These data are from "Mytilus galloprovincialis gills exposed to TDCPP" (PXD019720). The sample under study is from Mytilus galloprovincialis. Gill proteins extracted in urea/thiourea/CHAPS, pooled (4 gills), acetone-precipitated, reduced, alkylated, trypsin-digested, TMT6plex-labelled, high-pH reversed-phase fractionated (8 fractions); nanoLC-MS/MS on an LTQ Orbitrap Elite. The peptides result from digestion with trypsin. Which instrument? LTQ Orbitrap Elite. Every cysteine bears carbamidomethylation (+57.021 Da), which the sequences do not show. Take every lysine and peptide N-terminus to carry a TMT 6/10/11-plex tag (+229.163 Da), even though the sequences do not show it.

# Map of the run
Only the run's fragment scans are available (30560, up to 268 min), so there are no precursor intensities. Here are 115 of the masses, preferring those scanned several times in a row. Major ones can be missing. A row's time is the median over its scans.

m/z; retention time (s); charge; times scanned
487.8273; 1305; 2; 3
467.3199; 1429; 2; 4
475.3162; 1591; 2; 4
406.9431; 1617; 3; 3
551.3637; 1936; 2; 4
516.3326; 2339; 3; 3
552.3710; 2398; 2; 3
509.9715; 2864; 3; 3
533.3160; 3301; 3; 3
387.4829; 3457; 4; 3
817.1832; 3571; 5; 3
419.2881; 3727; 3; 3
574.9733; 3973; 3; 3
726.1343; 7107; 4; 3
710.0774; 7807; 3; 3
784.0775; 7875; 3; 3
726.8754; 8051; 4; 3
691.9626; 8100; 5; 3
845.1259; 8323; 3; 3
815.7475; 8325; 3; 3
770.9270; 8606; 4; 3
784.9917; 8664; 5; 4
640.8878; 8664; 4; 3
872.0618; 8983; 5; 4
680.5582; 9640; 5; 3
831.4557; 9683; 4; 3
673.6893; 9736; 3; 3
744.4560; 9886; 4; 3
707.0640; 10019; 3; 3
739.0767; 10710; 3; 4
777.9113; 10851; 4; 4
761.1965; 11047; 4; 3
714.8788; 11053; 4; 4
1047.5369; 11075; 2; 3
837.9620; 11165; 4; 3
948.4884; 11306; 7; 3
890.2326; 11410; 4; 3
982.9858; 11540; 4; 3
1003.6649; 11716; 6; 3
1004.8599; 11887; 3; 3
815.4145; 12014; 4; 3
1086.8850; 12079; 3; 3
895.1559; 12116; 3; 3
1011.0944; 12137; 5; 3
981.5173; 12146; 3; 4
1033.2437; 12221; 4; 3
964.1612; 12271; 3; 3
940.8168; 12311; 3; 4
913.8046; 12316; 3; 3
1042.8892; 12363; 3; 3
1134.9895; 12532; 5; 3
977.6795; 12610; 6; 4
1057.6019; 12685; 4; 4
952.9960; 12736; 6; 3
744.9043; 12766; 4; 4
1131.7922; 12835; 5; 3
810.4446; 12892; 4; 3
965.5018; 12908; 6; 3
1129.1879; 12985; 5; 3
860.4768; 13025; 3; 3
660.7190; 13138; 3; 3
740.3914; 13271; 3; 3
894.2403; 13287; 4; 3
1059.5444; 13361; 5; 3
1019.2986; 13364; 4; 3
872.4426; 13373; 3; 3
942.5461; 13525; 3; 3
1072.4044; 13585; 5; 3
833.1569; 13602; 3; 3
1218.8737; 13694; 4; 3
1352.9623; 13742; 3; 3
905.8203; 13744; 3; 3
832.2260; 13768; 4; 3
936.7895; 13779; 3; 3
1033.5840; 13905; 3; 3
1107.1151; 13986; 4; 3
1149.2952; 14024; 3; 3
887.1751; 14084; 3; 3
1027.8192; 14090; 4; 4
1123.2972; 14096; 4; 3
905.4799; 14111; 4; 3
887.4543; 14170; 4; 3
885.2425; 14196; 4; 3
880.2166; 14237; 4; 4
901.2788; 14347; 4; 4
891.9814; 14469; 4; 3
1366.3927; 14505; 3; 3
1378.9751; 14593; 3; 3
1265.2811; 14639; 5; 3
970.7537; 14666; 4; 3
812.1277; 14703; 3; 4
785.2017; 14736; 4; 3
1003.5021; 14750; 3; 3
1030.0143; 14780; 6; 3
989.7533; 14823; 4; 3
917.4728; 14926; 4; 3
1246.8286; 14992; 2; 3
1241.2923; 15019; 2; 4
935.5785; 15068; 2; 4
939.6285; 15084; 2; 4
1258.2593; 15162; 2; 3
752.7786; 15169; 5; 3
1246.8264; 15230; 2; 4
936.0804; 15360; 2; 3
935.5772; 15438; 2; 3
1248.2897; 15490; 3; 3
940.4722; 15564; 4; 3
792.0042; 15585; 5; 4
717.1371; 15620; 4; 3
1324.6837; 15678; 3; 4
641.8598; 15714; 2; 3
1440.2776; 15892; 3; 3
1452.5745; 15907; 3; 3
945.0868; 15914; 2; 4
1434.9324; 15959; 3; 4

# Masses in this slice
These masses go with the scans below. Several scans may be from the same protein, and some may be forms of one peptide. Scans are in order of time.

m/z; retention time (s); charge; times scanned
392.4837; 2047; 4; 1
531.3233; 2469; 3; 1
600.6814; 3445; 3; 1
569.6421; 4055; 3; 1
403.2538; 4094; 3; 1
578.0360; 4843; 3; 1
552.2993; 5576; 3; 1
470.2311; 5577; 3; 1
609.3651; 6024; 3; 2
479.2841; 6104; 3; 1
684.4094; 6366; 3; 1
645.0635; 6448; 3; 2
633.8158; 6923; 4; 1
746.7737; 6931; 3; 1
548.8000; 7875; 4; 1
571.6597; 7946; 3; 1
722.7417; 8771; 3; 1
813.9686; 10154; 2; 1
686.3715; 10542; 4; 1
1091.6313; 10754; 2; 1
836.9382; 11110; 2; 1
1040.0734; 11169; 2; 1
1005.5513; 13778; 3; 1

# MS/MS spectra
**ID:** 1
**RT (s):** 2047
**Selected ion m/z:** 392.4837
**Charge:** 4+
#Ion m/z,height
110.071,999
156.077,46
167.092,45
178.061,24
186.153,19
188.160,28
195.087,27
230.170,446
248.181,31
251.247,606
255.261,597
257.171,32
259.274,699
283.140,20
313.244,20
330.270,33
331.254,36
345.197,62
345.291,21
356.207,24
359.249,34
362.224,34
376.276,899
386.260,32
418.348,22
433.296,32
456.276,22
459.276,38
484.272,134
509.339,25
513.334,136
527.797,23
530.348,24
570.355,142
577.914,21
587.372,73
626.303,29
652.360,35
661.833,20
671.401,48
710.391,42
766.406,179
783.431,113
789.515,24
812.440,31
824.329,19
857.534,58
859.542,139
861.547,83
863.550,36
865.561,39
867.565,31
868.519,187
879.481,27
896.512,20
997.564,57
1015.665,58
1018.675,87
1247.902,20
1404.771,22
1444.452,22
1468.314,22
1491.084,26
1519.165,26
Putative IDs:
1) DRPAGGITGHK, probability 99%
From: Malic enzyme (MGAL_10B040490, A0A8B6DP52)
Peaks accounted for: y1 (376.28); y2 (513.33); y2(2+) (257.17); y3 (570.36); y4 (671.40); b1 (345.20); b6 (783.43); b7 (896.51); b8 (997.56); b9(2+) (527.80); y1-NH3 (359.25); b2-NH3 (484.27); b4-NH3 (652.36); b6-NH3 (766.41); b7-NH3 (879.48); a7 (868.52); int(GH-CO) (167.09); int(GH) (195.09); int(PAGG) (283.14); imm H (110.07); whole tag (230.17)

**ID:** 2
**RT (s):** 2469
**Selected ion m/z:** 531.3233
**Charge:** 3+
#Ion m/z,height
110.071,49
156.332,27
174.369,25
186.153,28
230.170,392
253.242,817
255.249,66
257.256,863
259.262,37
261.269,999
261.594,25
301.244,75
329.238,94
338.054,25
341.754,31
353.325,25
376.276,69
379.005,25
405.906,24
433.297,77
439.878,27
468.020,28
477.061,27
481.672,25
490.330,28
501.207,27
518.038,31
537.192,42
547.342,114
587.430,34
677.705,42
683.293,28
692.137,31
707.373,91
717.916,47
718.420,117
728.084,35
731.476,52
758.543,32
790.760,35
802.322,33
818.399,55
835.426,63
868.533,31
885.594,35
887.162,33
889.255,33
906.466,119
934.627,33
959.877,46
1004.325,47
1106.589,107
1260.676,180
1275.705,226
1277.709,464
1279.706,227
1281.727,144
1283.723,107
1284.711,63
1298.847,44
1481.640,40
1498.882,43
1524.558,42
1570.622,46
Putative IDs:
1) VKAQCNGK, probability 90%
From: SUEL-type lectin domain-containing protein (MGAL_10B065918, A0A8B6CG91)
Peaks accounted for: y1 (376.28); y2 (433.30); y3 (547.34); y4 (707.37); y5 (835.43); y6 (906.47); b1 (329.24); b4 (885.59); y5-NH3 (818.40); a1 (301.24); whole tag (230.17)

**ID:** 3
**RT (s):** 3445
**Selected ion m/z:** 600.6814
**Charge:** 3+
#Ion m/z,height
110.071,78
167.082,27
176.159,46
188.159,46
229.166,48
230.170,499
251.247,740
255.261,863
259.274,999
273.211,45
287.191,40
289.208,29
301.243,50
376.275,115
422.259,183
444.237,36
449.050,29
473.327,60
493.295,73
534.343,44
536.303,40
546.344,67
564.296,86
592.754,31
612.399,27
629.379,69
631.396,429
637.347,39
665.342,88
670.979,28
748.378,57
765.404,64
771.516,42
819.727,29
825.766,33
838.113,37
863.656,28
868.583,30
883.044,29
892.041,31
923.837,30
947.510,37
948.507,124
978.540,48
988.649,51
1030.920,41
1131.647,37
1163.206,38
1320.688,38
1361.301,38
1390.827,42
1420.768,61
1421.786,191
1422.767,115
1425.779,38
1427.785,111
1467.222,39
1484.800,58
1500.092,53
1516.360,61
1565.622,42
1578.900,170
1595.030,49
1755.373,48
Putative IDs:
1) GYNTM(+15.99)KPGTK, probability 99%
From: NAD(P)H oxidase (H2O2-forming) (MGAL_10B003361, A0A8B6EV54)
Peaks accounted for: y1 (376.28); y3 (534.34); y4 (631.40); y5 (988.65); b1 (287.19); b3 (564.30); b4 (665.34); b5-CH4SO (748.38); a2 (422.26); a3 (536.30); a4 (637.35); whole tag (230.17)

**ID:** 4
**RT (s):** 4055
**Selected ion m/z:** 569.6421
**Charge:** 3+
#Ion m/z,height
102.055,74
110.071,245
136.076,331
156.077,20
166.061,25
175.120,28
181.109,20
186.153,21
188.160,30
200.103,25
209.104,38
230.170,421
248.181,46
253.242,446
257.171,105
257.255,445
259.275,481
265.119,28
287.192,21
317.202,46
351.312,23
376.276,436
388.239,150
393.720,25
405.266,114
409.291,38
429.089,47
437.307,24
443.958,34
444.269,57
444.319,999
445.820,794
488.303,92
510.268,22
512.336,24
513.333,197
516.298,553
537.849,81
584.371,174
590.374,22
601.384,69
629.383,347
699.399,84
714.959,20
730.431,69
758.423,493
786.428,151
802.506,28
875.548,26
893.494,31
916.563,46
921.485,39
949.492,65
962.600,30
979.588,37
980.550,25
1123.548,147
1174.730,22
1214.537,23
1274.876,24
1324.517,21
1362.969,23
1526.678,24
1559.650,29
Putative IDs:
1) SAQLEYSDAHK, probability 99%
From: 26S proteasome regulatory subunit RPN3 (MGAL_10B088474, A0A8B6GHX0)
Peaks accounted for: y1 (376.28); y2 (513.33); y2(2+) (257.17); y3 (584.37); y4 (699.40); y5 (786.43); y5(2+) (393.72); y6 (949.49); b1 (317.20); b2 (388.24); b3 (516.30); b4 (629.38); b5 (758.42); b6 (921.49); b8 (1123.55); a3 (488.30); a4 (601.38); a5 (730.43); a6 (893.49); int(AH-CO) (181.11); int(AQ) (200.10); int(AH) (209.10); imm E (102.06); imm H (110.07); imm Y (136.08); whole tag (230.17)

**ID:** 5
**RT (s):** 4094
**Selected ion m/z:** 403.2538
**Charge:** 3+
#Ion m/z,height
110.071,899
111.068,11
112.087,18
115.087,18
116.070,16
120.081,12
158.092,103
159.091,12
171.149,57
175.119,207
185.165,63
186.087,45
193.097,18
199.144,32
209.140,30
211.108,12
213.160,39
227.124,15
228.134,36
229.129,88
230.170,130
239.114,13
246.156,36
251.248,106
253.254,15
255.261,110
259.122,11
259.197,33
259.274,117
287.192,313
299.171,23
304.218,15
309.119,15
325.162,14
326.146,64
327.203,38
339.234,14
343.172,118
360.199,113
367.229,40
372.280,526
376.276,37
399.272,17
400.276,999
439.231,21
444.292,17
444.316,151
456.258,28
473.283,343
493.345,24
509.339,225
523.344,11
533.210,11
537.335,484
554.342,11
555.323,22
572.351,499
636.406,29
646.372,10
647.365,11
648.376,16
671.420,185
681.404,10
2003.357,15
Putative IDs:
1) GIHVVINAR, probability 99%
From: Drebrin-like protein (MGAL_10B017490, A0A8B6H197)
Peaks accounted for: y1 (175.12); y2 (246.16); y3 (360.20); y4 (473.28); y5 (572.35); y6 (671.42); b1 (287.19); b2 (400.28); b3 (537.34); b4 (636.41); y1-NH3 (158.09); y2-NH3 (229.13); y3-NH3 (343.17); y4-NH3 (456.26); y5-NH3 (555.32); a1 (259.20); a2 (372.28); a3 (509.34); int(VV-CO) (171.15); int(VI-CO) (185.17); int(NA) (186.09); int(VV) (199.14); int(VI) (213.16); int(IN) (228.13); int(INA) (299.17); int(VIN) (327.20); imm H (110.07); imm R-NH3 (112.09); whole tag (230.17)

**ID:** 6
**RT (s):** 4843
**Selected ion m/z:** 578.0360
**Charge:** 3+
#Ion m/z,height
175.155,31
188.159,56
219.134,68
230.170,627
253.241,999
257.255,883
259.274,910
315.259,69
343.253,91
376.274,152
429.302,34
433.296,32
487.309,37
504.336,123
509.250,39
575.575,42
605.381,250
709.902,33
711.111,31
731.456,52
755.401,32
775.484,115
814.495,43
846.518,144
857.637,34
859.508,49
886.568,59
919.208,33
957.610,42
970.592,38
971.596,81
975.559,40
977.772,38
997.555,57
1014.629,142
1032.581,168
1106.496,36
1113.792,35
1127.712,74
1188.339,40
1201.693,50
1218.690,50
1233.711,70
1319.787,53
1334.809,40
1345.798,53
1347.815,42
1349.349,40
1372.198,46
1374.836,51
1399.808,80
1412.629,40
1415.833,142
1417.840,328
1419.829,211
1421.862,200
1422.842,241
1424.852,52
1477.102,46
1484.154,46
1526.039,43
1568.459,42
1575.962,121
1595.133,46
Putative IDs:
1) LKGEAGITQK, probability 99%
From: EML-like second beta-propeller domain-containing protein (MGAL_10B092170B, A0A8B6GWZ7)
Peaks accounted for: y1 (376.27); y2 (504.34); y3 (605.38); y5 (775.48); y6 (846.52); y7 (975.56); y8 (1032.58); b1 (343.25); b4 (886.57); b5 (957.61); b6 (1014.63); b7 (1127.71); y2-NH3 (487.31); a1 (315.26); whole tag (230.17)

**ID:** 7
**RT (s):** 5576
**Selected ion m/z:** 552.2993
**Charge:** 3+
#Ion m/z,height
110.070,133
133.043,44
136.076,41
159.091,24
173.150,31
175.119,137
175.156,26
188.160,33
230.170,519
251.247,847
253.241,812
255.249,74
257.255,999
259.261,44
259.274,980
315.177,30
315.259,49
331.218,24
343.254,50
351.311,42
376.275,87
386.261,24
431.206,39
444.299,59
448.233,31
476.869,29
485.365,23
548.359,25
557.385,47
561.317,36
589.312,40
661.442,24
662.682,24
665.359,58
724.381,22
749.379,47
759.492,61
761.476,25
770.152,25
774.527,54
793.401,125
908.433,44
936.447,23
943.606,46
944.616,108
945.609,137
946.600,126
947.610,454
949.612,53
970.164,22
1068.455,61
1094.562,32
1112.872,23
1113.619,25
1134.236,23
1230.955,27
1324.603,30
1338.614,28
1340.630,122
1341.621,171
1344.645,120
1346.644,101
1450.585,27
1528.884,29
Putative IDs:
1) KCDMTICLR, probability 90%
From: Tripartite motif-containing protein 2/3 (MGAL_10B088142, A0A8B6EQ81)
Peaks accounted for: y1 (175.12); y3 (448.23); y4 (561.32); y6 (793.40); y7 (908.43); y8 (1068.46); b5 (1094.56); y3-NH3 (431.21); imm C(cam) (133.04); whole tag (230.17)

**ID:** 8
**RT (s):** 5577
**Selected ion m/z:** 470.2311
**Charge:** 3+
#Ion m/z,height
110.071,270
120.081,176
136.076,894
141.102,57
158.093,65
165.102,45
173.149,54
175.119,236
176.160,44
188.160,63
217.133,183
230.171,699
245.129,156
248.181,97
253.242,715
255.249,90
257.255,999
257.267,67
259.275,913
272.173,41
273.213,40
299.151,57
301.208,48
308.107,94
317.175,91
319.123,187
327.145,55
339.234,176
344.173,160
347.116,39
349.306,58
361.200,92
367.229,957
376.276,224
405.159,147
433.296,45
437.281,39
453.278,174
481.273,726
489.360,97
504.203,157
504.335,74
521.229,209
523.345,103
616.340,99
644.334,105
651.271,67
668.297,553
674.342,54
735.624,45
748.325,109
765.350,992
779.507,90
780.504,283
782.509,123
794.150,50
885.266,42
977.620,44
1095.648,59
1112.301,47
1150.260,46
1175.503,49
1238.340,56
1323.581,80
Putative IDs:
1) HNYPFCWR, probability 99%
From: Isoleucine--tRNA ligase, cytoplasmic (MGAL_10B019699, A0A8B6DZ60)
Peaks accounted for: y1 (175.12); y2 (361.20); y3 (521.23); y4 (668.30); y5 (765.35); b1 (367.23); b2 (481.27); b3 (644.33); y1-NH3 (158.09); y2-NH3 (344.17); y3-NH3 (504.20); y4-NH3 (651.27); y5-NH3 (748.33); a1 (339.23); a2 (453.28); a3 (616.34); int(PF-CO) (217.13); int(PF) (245.13); int(FC) (308.11); int(CW-CO) (319.12); int(CW) (347.12); int(PFC) (405.16); imm H (110.07); imm F (120.08); imm Y (136.08); whole tag (230.17)

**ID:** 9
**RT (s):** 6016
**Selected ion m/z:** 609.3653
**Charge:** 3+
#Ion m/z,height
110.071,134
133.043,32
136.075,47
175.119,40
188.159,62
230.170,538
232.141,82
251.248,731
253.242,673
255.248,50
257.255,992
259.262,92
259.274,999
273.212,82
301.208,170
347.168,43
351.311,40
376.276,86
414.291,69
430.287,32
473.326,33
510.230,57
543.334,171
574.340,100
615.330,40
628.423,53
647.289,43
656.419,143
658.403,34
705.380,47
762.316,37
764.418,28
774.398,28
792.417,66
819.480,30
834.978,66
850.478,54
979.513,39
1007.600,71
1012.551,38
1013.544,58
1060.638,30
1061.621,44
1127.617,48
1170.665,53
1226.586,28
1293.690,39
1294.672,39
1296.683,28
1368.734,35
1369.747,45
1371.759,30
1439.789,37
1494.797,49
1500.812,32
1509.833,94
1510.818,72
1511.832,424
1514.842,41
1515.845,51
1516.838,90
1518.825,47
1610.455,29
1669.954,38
Putative IDs:
1) ALELYCNKK, probability 90%
From: Tripartite motif-containing protein 2/3 (MGAL_10B011758, A0A8B6E6E7)
Peaks accounted for: y1 (376.28); y4 (1007.60); y5 (1170.67); b1 (301.21); b2 (414.29); b3 (543.33); b4 (656.42); b5 (819.48); b6 (979.51); a1 (273.21); a4 (628.42); imm C(cam) (133.04); imm Y (136.08); whole tag (230.17)

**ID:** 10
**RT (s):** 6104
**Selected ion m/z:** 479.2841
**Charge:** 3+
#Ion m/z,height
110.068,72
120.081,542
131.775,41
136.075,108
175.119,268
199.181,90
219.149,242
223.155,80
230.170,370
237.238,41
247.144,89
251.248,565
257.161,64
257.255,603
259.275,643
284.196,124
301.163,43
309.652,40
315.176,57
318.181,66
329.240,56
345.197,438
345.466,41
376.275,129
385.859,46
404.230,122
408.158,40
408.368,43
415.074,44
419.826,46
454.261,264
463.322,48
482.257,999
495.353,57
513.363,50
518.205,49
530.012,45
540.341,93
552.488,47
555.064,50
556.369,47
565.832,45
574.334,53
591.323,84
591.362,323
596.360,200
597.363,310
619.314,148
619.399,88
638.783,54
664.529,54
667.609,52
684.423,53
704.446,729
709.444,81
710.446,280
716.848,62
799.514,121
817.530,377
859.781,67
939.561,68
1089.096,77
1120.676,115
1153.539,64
Putative IDs:
1) DHHLIGLFVR, probability 99%
From: Tripartite motif-containing protein 2/3 (MGAL_10B088142, A0A8B6EQ81)
Peaks accounted for: y1 (175.12); y5 (591.36); y6 (704.45); y7 (817.53); b1 (345.20); b2 (482.26); b3 (619.31); y2-NH3 (257.16); y3-NH3 (404.23); y5-NH3 (574.33); a2 (454.26); a3 (591.32); int(FV-CO) (219.15); int(FV) (247.14); int(LIG) (284.20); int(GLF) (318.18); imm F (120.08); whole tag (230.17)

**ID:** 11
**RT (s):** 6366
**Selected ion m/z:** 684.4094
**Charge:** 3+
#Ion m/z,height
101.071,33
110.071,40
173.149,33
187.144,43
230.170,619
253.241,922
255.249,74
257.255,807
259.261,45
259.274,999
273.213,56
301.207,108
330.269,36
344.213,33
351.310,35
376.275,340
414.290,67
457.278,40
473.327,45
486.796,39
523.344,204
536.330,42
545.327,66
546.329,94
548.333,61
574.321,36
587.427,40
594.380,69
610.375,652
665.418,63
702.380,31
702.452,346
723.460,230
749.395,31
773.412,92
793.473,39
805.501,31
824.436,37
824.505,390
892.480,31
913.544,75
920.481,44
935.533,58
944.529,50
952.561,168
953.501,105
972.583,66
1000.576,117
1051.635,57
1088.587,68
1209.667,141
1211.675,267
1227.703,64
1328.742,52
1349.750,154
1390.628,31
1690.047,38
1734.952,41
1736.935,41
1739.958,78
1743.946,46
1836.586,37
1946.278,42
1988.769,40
Putative IDs:
1) KDPNSVQTISFK, probability 99%
From: EML-like second beta-propeller domain-containing protein (MGAL_10B092170B, A0A8B6GWZ7)
Peaks accounted for: y1 (376.28); y2 (523.34); y3 (610.38); y4 (723.46); y5 (824.51); y6 (952.56); y7 (1051.64); y10 (1349.75); b1 (587.43); b2 (702.45); b4 (913.54); b4(2+) (457.28); b5 (1000.58); b7 (1227.70); b8 (1328.74); y6-NH3 (935.53); a5 (972.58); imm Q (101.07); whole tag (230.17)

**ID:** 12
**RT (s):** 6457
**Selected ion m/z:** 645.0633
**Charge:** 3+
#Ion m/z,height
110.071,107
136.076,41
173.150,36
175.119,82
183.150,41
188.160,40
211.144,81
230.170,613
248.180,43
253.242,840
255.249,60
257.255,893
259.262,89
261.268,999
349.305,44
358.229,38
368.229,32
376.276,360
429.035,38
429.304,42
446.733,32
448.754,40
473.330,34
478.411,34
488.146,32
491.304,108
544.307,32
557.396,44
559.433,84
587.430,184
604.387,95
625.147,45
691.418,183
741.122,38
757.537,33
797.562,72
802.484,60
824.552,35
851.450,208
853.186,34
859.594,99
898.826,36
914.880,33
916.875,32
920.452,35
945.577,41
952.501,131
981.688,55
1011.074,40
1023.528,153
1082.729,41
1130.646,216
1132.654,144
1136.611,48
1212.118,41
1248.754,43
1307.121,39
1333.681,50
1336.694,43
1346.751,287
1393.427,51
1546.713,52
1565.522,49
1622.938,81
Putative IDs:
1) KPLIATCSLDK, probability 99%
From: EML-like second beta-propeller domain-containing protein (MGAL_10B092170B, A0A8B6GWZ7)
Peaks accounted for: y1 (376.28); y2 (491.30); y3 (604.39); y4 (691.42); y5 (851.45); y6 (952.50); y7 (1023.53); y8 (1136.61); y10 (1346.75); b1 (587.43); b3 (797.56); b5 (981.69); b6 (1082.73); a1 (559.43); whole tag (230.17)

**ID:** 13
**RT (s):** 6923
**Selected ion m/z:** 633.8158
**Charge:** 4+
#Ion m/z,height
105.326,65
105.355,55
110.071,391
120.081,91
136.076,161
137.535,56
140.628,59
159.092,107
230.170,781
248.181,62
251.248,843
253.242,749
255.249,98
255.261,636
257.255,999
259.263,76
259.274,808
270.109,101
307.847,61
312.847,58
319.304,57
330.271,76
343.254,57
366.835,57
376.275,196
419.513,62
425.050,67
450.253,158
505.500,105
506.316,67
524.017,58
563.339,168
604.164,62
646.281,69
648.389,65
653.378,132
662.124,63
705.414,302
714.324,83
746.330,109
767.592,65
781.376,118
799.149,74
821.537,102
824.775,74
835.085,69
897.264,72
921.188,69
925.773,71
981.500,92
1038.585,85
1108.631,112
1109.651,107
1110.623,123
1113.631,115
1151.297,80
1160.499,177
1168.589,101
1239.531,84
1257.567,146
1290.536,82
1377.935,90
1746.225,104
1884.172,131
Putative IDs:
1) IYCDKHPGDELTFYCR, probability 90%
From: Tripartite motif-containing protein 2/3 (MGAL_10B088142, A0A8B6EQ81)
Peaks accounted for: y5 (746.33); y9 (1160.50); y10 (1257.57); b1 (343.25); b2 (506.32); b4 (781.38); y10-H2O (1239.53); imm H (110.07); imm F (120.08); imm Y (136.08); whole tag (230.17)

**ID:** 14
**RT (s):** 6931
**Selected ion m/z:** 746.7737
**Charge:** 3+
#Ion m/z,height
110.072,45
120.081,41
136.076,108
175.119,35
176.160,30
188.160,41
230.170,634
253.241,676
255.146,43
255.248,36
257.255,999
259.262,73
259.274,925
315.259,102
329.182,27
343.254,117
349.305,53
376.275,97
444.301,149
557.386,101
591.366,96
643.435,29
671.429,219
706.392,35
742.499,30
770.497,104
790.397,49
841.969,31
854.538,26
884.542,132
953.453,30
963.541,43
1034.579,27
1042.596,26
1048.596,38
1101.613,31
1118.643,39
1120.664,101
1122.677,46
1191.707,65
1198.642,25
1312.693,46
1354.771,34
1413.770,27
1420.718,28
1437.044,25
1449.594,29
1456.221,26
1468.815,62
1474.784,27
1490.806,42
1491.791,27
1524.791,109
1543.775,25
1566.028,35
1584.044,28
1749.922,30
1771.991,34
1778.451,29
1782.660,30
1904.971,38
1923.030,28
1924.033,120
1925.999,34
Putative IDs:
1) LTLNVNYAGKDNTK, probability 99%
From: KY-like immunoglobulin-like domain-containing protein (MGAL_10B048106, A0A8B6CNV4)
Peaks accounted for: y1 (376.28); y3 (591.37); y4 (706.39); y6 (1120.66); y7 (1191.71); y8 (1354.77); y9 (1468.82); b1 (343.25); b2 (444.30); b3 (557.39); b4 (671.43); b5 (770.50); b6 (884.54); b8 (1118.64); b8-NH3 (1101.61); a1 (315.26); a4 (643.44); a5 (742.50); int(TLN) (329.18); imm Y (136.08); whole tag (230.17)

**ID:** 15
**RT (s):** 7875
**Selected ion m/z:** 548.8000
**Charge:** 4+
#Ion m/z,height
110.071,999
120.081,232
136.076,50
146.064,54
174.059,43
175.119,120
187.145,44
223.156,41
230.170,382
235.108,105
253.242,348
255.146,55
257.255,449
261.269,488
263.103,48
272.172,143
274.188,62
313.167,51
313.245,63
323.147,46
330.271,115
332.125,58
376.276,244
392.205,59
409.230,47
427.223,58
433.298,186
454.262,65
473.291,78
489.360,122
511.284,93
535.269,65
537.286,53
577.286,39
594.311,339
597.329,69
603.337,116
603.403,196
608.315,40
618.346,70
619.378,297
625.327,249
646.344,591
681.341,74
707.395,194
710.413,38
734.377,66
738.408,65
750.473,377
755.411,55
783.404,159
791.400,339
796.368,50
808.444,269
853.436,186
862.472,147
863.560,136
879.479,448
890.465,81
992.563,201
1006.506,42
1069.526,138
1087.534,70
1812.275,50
Putative IDs:
1) SHGNIDFSIIATLGQHPR, probability 99%
From: Tripartite motif-containing protein 2/3 (MGAL_10B088142, A0A8B6EQ81)
Peaks accounted for: y1 (175.12); y2 (272.17); y3 (409.23); y4 (537.29); y5 (594.31); y6 (707.40); y7 (808.44); y8 (879.48); y9 (992.56); b2 (454.26); b3 (511.28); b4 (625.33); b4(2+) (313.17); b5 (738.41); b6 (853.44); b6(2+) (427.22); b8 (1087.53); y2-NH3 (255.15); y3-NH3 (392.21); y5-NH3 (577.29); b8-H2O (1069.53); b8-H2O(2+) (535.27); a4 (597.33); a5 (710.41); int(FS) (235.11); int(DF) (263.10); int(GQH) (323.15); imm H (110.07); imm F (120.08); whole tag (230.17)

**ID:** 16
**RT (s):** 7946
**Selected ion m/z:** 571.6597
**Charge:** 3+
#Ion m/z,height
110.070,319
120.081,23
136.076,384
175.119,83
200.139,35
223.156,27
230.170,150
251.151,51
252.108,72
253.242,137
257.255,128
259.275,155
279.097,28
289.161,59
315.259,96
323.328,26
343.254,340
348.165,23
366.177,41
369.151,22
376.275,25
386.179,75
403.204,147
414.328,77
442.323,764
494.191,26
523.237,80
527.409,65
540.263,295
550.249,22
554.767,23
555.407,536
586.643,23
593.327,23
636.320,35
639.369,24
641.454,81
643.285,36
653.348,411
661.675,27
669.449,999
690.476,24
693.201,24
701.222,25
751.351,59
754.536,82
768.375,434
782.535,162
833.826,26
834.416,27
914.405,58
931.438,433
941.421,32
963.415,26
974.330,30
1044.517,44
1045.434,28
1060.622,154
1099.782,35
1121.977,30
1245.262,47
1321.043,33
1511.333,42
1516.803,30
Putative IDs:
1) LVINIYDLHNNR, probability 99%
From: EML-like second beta-propeller domain-containing protein (MGAL_10B092170B, A0A8B6GWZ7)
Peaks accounted for: y1 (175.12); y2 (289.16); y3 (403.20); y4 (540.26); y5 (653.35); y6 (768.38); y7 (931.44); y8 (1044.52); b1 (343.25); b2 (442.32); b3 (555.41); b4 (669.45); b5 (782.54); b7 (1060.62); y3-NH3 (386.18); y4-NH3 (523.24); y6-NH3 (751.35); y7-NH3 (914.41); a1 (315.26); a2 (414.33); a3 (527.41); a4 (641.45); a5 (754.54); int(LH-CO) (223.16); int(LH) (251.15); int(HN) (252.11); int(YD) (279.10); int(DLH) (366.18); imm H (110.07); imm Y (136.08); whole tag (230.17)

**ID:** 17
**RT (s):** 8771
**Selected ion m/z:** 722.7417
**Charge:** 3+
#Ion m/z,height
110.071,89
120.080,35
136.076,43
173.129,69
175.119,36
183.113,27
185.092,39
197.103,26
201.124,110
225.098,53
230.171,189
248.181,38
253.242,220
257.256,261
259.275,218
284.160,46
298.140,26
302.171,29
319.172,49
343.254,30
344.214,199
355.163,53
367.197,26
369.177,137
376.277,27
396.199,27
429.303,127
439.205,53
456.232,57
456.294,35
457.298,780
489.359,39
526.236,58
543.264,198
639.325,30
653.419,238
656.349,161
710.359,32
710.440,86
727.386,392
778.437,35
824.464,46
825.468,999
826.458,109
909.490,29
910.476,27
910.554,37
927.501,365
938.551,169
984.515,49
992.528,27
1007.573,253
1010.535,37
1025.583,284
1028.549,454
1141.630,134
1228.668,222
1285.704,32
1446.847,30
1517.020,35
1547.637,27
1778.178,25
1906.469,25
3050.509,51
Putative IDs:
1) NIPVGDISLTTVALSHSGR, probability 99%
From: EML-like second beta-propeller domain-containing protein (MGAL_10B092170B, A0A8B6GWZ7)
Peaks accounted for: y1 (175.12); y3 (319.17); y4 (456.23); y5 (543.26); y6 (656.35); y7 (727.39); y8 (826.46); y9 (927.50); y10 (1028.55); y11 (1141.63); y12 (1228.67); b1 (344.21); b2 (457.30); b4 (653.42); b5 (710.44); b6 (825.47); b7 (938.55); b8 (1025.58); y4-NH3 (439.21); y5-NH3 (526.24); y6-NH3 (639.33); y7-NH3 (710.36); y9-H2O (909.49); y9-NH3 (910.48); y10-H2O (1010.54); b8-H2O (1007.57); a2 (429.30); a7 (910.55); int(IS-CO) (173.13); int(IS-H2O) (183.11); int(SH-CO) (197.10); int(IS) (201.12); int(SH) (225.10); int(SLT-H2O) (284.16); int(SLT) (302.17); int(PVGD) (369.18); imm H (110.07); whole tag (230.17)

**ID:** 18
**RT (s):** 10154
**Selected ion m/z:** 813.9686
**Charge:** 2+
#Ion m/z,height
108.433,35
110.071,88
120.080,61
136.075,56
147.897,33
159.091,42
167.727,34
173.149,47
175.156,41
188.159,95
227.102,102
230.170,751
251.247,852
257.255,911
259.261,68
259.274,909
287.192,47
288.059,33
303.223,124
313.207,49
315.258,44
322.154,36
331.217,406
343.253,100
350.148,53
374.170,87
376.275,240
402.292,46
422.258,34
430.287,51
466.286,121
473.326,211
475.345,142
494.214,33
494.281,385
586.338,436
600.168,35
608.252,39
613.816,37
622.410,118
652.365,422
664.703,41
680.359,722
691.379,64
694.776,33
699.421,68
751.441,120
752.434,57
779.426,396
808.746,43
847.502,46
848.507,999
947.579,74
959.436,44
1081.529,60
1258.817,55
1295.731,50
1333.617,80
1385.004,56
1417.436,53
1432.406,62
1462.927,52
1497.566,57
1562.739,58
Putative IDs:
1) TYWVPEFVK, probability 99%
From: Isoleucine--tRNA ligase, cytoplasmic (MGAL_10B019699, A0A8B6DZ60)
Peaks accounted for: y1 (376.28); y2 (475.35); y3 (622.41); y5 (848.51); y6 (947.58); b1 (331.22); b2 (494.28); b3 (680.36); b4 (779.43); a1 (303.22); a2 (466.29); a3 (652.37); int(PE) (227.10); int(YW-CO) (322.15); int(YW) (350.15); int(PEF) (374.17); imm F (120.08); imm Y (136.08); imm W (159.09); whole tag (230.17)

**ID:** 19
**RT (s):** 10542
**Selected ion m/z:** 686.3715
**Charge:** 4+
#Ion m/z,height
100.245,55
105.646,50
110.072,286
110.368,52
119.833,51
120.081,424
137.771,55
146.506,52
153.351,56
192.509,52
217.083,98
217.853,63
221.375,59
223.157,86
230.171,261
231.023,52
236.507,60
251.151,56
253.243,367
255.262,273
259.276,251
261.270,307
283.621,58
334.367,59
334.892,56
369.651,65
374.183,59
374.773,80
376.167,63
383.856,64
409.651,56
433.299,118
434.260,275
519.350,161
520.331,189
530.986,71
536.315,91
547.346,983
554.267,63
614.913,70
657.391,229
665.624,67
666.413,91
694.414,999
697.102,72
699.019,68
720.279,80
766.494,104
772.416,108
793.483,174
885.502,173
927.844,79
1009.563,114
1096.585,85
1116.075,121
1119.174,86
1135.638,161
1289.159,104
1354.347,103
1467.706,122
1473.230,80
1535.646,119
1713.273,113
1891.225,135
Putative IDs:
1) GFIFVTDNANDAIHLLDHSGK, probability 99%
From: Tripartite motif-containing protein 2/3 (MGAL_10B088142, A0A8B6EQ81)
Peaks accounted for: y2 (433.30); y3 (520.33); y4 (657.39); y5 (772.42); y6 (885.50); y8 (1135.64); b2 (434.26); b3 (547.35); b4 (694.41); b5 (793.48); b7 (1009.56); a3 (519.35); int(TD) (217.08); int(IH-CO) (223.16); int(IH) (251.15); imm H (110.07); imm F (120.08); whole tag (230.17)

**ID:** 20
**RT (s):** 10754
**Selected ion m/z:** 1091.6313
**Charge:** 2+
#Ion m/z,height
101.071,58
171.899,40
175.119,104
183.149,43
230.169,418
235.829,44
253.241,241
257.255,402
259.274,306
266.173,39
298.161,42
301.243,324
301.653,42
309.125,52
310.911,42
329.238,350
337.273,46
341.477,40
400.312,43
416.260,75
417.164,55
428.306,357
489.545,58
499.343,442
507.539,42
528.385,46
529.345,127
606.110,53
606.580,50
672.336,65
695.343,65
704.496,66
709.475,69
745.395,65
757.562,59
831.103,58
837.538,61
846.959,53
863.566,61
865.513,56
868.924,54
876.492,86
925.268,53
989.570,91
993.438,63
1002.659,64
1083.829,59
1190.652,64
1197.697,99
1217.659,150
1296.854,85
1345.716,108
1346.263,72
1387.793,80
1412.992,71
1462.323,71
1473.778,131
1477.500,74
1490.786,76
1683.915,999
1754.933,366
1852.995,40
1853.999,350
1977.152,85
Putative IDs:
1) VVAPLQQNNIAFEIGIAR, probability 99%
From: Tripartite motif-containing protein 2/3 (MGAL_10B011758, A0A8B6E6E7)
Peaks accounted for: y1 (175.12); y4 (416.26); y5 (529.35); y8 (876.49); y9 (989.57); y11 (1217.66); y12 (1345.72); y13 (1473.78); y15 (1683.92); b1 (329.24); b2 (428.31); b3 (499.34); b5 (709.48); b6 (837.54); a1 (301.24); a2 (400.31); int(PLQQNN) (695.34); imm Q (101.07); whole tag (230.17)

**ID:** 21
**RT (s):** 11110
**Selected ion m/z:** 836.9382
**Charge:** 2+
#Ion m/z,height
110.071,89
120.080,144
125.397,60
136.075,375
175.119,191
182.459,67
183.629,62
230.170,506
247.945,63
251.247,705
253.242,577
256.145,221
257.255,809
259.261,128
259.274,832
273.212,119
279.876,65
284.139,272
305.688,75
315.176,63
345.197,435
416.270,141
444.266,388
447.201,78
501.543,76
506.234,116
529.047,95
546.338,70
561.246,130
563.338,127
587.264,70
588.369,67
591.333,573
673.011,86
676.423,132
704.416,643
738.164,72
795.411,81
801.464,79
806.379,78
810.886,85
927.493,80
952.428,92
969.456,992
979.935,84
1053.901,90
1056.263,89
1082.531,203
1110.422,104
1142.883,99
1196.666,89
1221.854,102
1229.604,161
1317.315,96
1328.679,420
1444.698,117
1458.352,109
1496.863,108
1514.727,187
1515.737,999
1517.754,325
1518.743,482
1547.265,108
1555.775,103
Putative IDs:
1) DVFLPWYNAYR, probability 99%
From: Isoleucine--tRNA ligase, cytoplasmic (MGAL_10B019699, A0A8B6DZ60)
Peaks accounted for: y1 (175.12); y7 (969.46); y8 (1082.53); y9 (1229.60); y10 (1328.68); b1 (345.20); b2 (444.27); b3 (591.33); b4 (704.42); b5 (801.46); y4-NH3 (506.23); y7-NH3 (952.43); a2 (416.27); a3 (563.34); a4 (676.42); int(PWY) (447.20); int(PWYN) (561.25); imm F (120.08); imm Y (136.08); whole tag (230.17)

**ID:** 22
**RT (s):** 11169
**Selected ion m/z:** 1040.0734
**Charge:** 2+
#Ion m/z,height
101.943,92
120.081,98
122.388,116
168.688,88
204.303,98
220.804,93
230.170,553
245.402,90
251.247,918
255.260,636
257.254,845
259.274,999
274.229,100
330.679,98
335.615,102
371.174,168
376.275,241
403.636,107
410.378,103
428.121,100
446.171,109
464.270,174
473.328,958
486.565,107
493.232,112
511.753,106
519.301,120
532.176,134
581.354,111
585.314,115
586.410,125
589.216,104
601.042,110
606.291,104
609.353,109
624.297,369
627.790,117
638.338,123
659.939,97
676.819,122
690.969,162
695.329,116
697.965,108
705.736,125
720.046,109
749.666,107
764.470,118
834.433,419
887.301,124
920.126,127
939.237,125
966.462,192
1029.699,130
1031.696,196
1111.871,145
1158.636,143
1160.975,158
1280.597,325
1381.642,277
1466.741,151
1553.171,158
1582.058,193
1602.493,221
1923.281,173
Putative IDs:
1) FSCPLCLGDTLIPK, probability 90%
From: Tripartite motif-containing protein 2/3 (MGAL_10B088142, A0A8B6EQ81)
Peaks accounted for: y1 (376.28); y2 (473.33); y3 (586.41); b2 (464.27); b3 (624.30); b5 (834.43); b3-H2O (606.29); imm F (120.08); whole tag (230.17)

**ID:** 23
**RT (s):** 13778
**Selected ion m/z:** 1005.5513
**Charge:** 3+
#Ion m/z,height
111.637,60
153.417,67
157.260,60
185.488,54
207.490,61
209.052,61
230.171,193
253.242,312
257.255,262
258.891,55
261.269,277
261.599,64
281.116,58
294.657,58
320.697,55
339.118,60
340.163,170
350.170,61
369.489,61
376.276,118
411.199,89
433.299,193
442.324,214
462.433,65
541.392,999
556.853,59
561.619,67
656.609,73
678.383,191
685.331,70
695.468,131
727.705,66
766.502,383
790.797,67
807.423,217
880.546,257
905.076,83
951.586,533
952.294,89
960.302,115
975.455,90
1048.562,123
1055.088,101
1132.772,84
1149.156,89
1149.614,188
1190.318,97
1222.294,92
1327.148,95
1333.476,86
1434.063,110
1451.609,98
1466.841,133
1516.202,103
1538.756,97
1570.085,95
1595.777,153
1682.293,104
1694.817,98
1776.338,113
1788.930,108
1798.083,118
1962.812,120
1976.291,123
Putative IDs:
1) VLVPGANAVAVTVGDSWTQLENMGK, probability 99%
From: KY-like immunoglobulin-like domain-containing protein (MGAL_10B048106, A0A8B6CNV4)
Peaks accounted for: y1 (376.28); y2 (433.30); y4 (678.38); y5 (807.42); y7 (1048.56); y8 (1149.61); b2 (442.32); b3 (541.39); b5 (695.47); b6 (766.50); b7 (880.55); b8 (951.59); int(PGAN) (340.16); int(PGANA) (411.20); whole tag (230.17)

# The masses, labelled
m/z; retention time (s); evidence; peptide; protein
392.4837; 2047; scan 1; DRPAGGITGHK; Malic enzyme (A0A8B6DP52)
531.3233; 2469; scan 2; VKAQCNGK; SUEL-type lectin domain-containing protein (A0A8B6CG91)
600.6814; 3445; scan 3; GYNTM(+15.99)KPGTK; NAD(P)H oxidase (H2O2-forming) (A0A8B6EV54)
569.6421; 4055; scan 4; SAQLEYSDAHK; 26S proteasome regulatory subunit RPN3 (A0A8B6GHX0)
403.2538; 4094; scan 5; GIHVVINAR; Drebrin-like protein (A0A8B6H197)
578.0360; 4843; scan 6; LKGEAGITQK; EML-like second beta-propeller domain-containing protein (A0A8B6GWZ7)
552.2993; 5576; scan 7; KCDMTICLR; Tripartite motif-containing protein 2/3 (A0A8B6EQ81)
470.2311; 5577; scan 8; HNYPFCWR; Isoleucine--tRNA ligase, cytoplasmic (A0A8B6DZ60)
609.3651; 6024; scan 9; ALELYCNKK; Tripartite motif-containing protein 2/3 (A0A8B6E6E7)
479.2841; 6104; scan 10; DHHLIGLFVR; Tripartite motif-containing protein 2/3 (A0A8B6EQ81)
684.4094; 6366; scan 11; KDPNSVQTISFK; EML-like second beta-propeller domain-containing protein (A0A8B6GWZ7)
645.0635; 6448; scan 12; KPLIATCSLDK; EML-like second beta-propeller domain-containing protein (A0A8B6GWZ7)
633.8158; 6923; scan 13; IYCDKHPGDELTFYCR; Tripartite motif-containing protein 2/3 (A0A8B6EQ81)
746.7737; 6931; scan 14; LTLNVNYAGKDNTK; KY-like immunoglobulin-like domain-containing protein (A0A8B6CNV4)
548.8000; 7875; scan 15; SHGNIDFSIIATLGQHPR; Tripartite motif-containing protein 2/3 (A0A8B6EQ81)
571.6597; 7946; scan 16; LVINIYDLHNNR; EML-like second beta-propeller domain-containing protein (A0A8B6GWZ7)
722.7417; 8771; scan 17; NIPVGDISLTTVALSHSGR; EML-like second beta-propeller domain-containing protein (A0A8B6GWZ7)
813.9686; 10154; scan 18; TYWVPEFVK; Isoleucine--tRNA ligase, cytoplasmic (A0A8B6DZ60)
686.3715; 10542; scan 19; GFIFVTDNANDAIHLLDHSGK; Tripartite motif-containing protein 2/3 (A0A8B6EQ81)
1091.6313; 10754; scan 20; VVAPLQQNNIAFEIGIAR; Tripartite motif-containing protein 2/3 (A0A8B6E6E7)
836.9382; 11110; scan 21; DVFLPWYNAYR; Isoleucine--tRNA ligase, cytoplasmic (A0A8B6DZ60)
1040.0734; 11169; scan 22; FSCPLCLGDTLIPK; Tripartite motif-containing protein 2/3 (A0A8B6EQ81)
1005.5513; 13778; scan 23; VLVPGANAVAVTVGDSWTQLENMGK; KY-like immunoglobulin-like domain-containing protein (A0A8B6CNV4)

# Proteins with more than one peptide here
- Scans 6, 11, 12, 16 and 17: 5 peptides of EML-like second beta-propeller domain-containing protein (MGAL_10B092170B, A0A8B6GWZ7). These scans cover residues 139-150, 432-442, 620-638, 928-937 and 1209-1220 of its 1274 residues.
- Scans 7, 10, 13, 15, 19 and 22: 6 peptides of Tripartite motif-containing protein 2/3 (MGAL_10B088142, A0A8B6EQ81). These scans cover residues 55-68, 131-140, 154-178, 446-463 and 575-595 of its 638 residues.
- Scans 8, 18 and 21: 3 peptides of Isoleucine--tRNA ligase, cytoplasmic (MGAL_10B019699, A0A8B6DZ60). These scans cover residues 396-403, 434-442 and 652-662 of its 1274 residues.
- Scans 9 and 20: 2 peptides of Tripartite motif-containing protein 2/3 (MGAL_10B011758, A0A8B6E6E7). These scans cover residues 280-288 and 706-723 of its 845 residues.
- Scans 14 and 23: 2 peptides of KY-like immunoglobulin-like domain-containing protein (MGAL_10B048106, A0A8B6CNV4). These scans cover residues 157-181 and 196-209 of its 218 residues.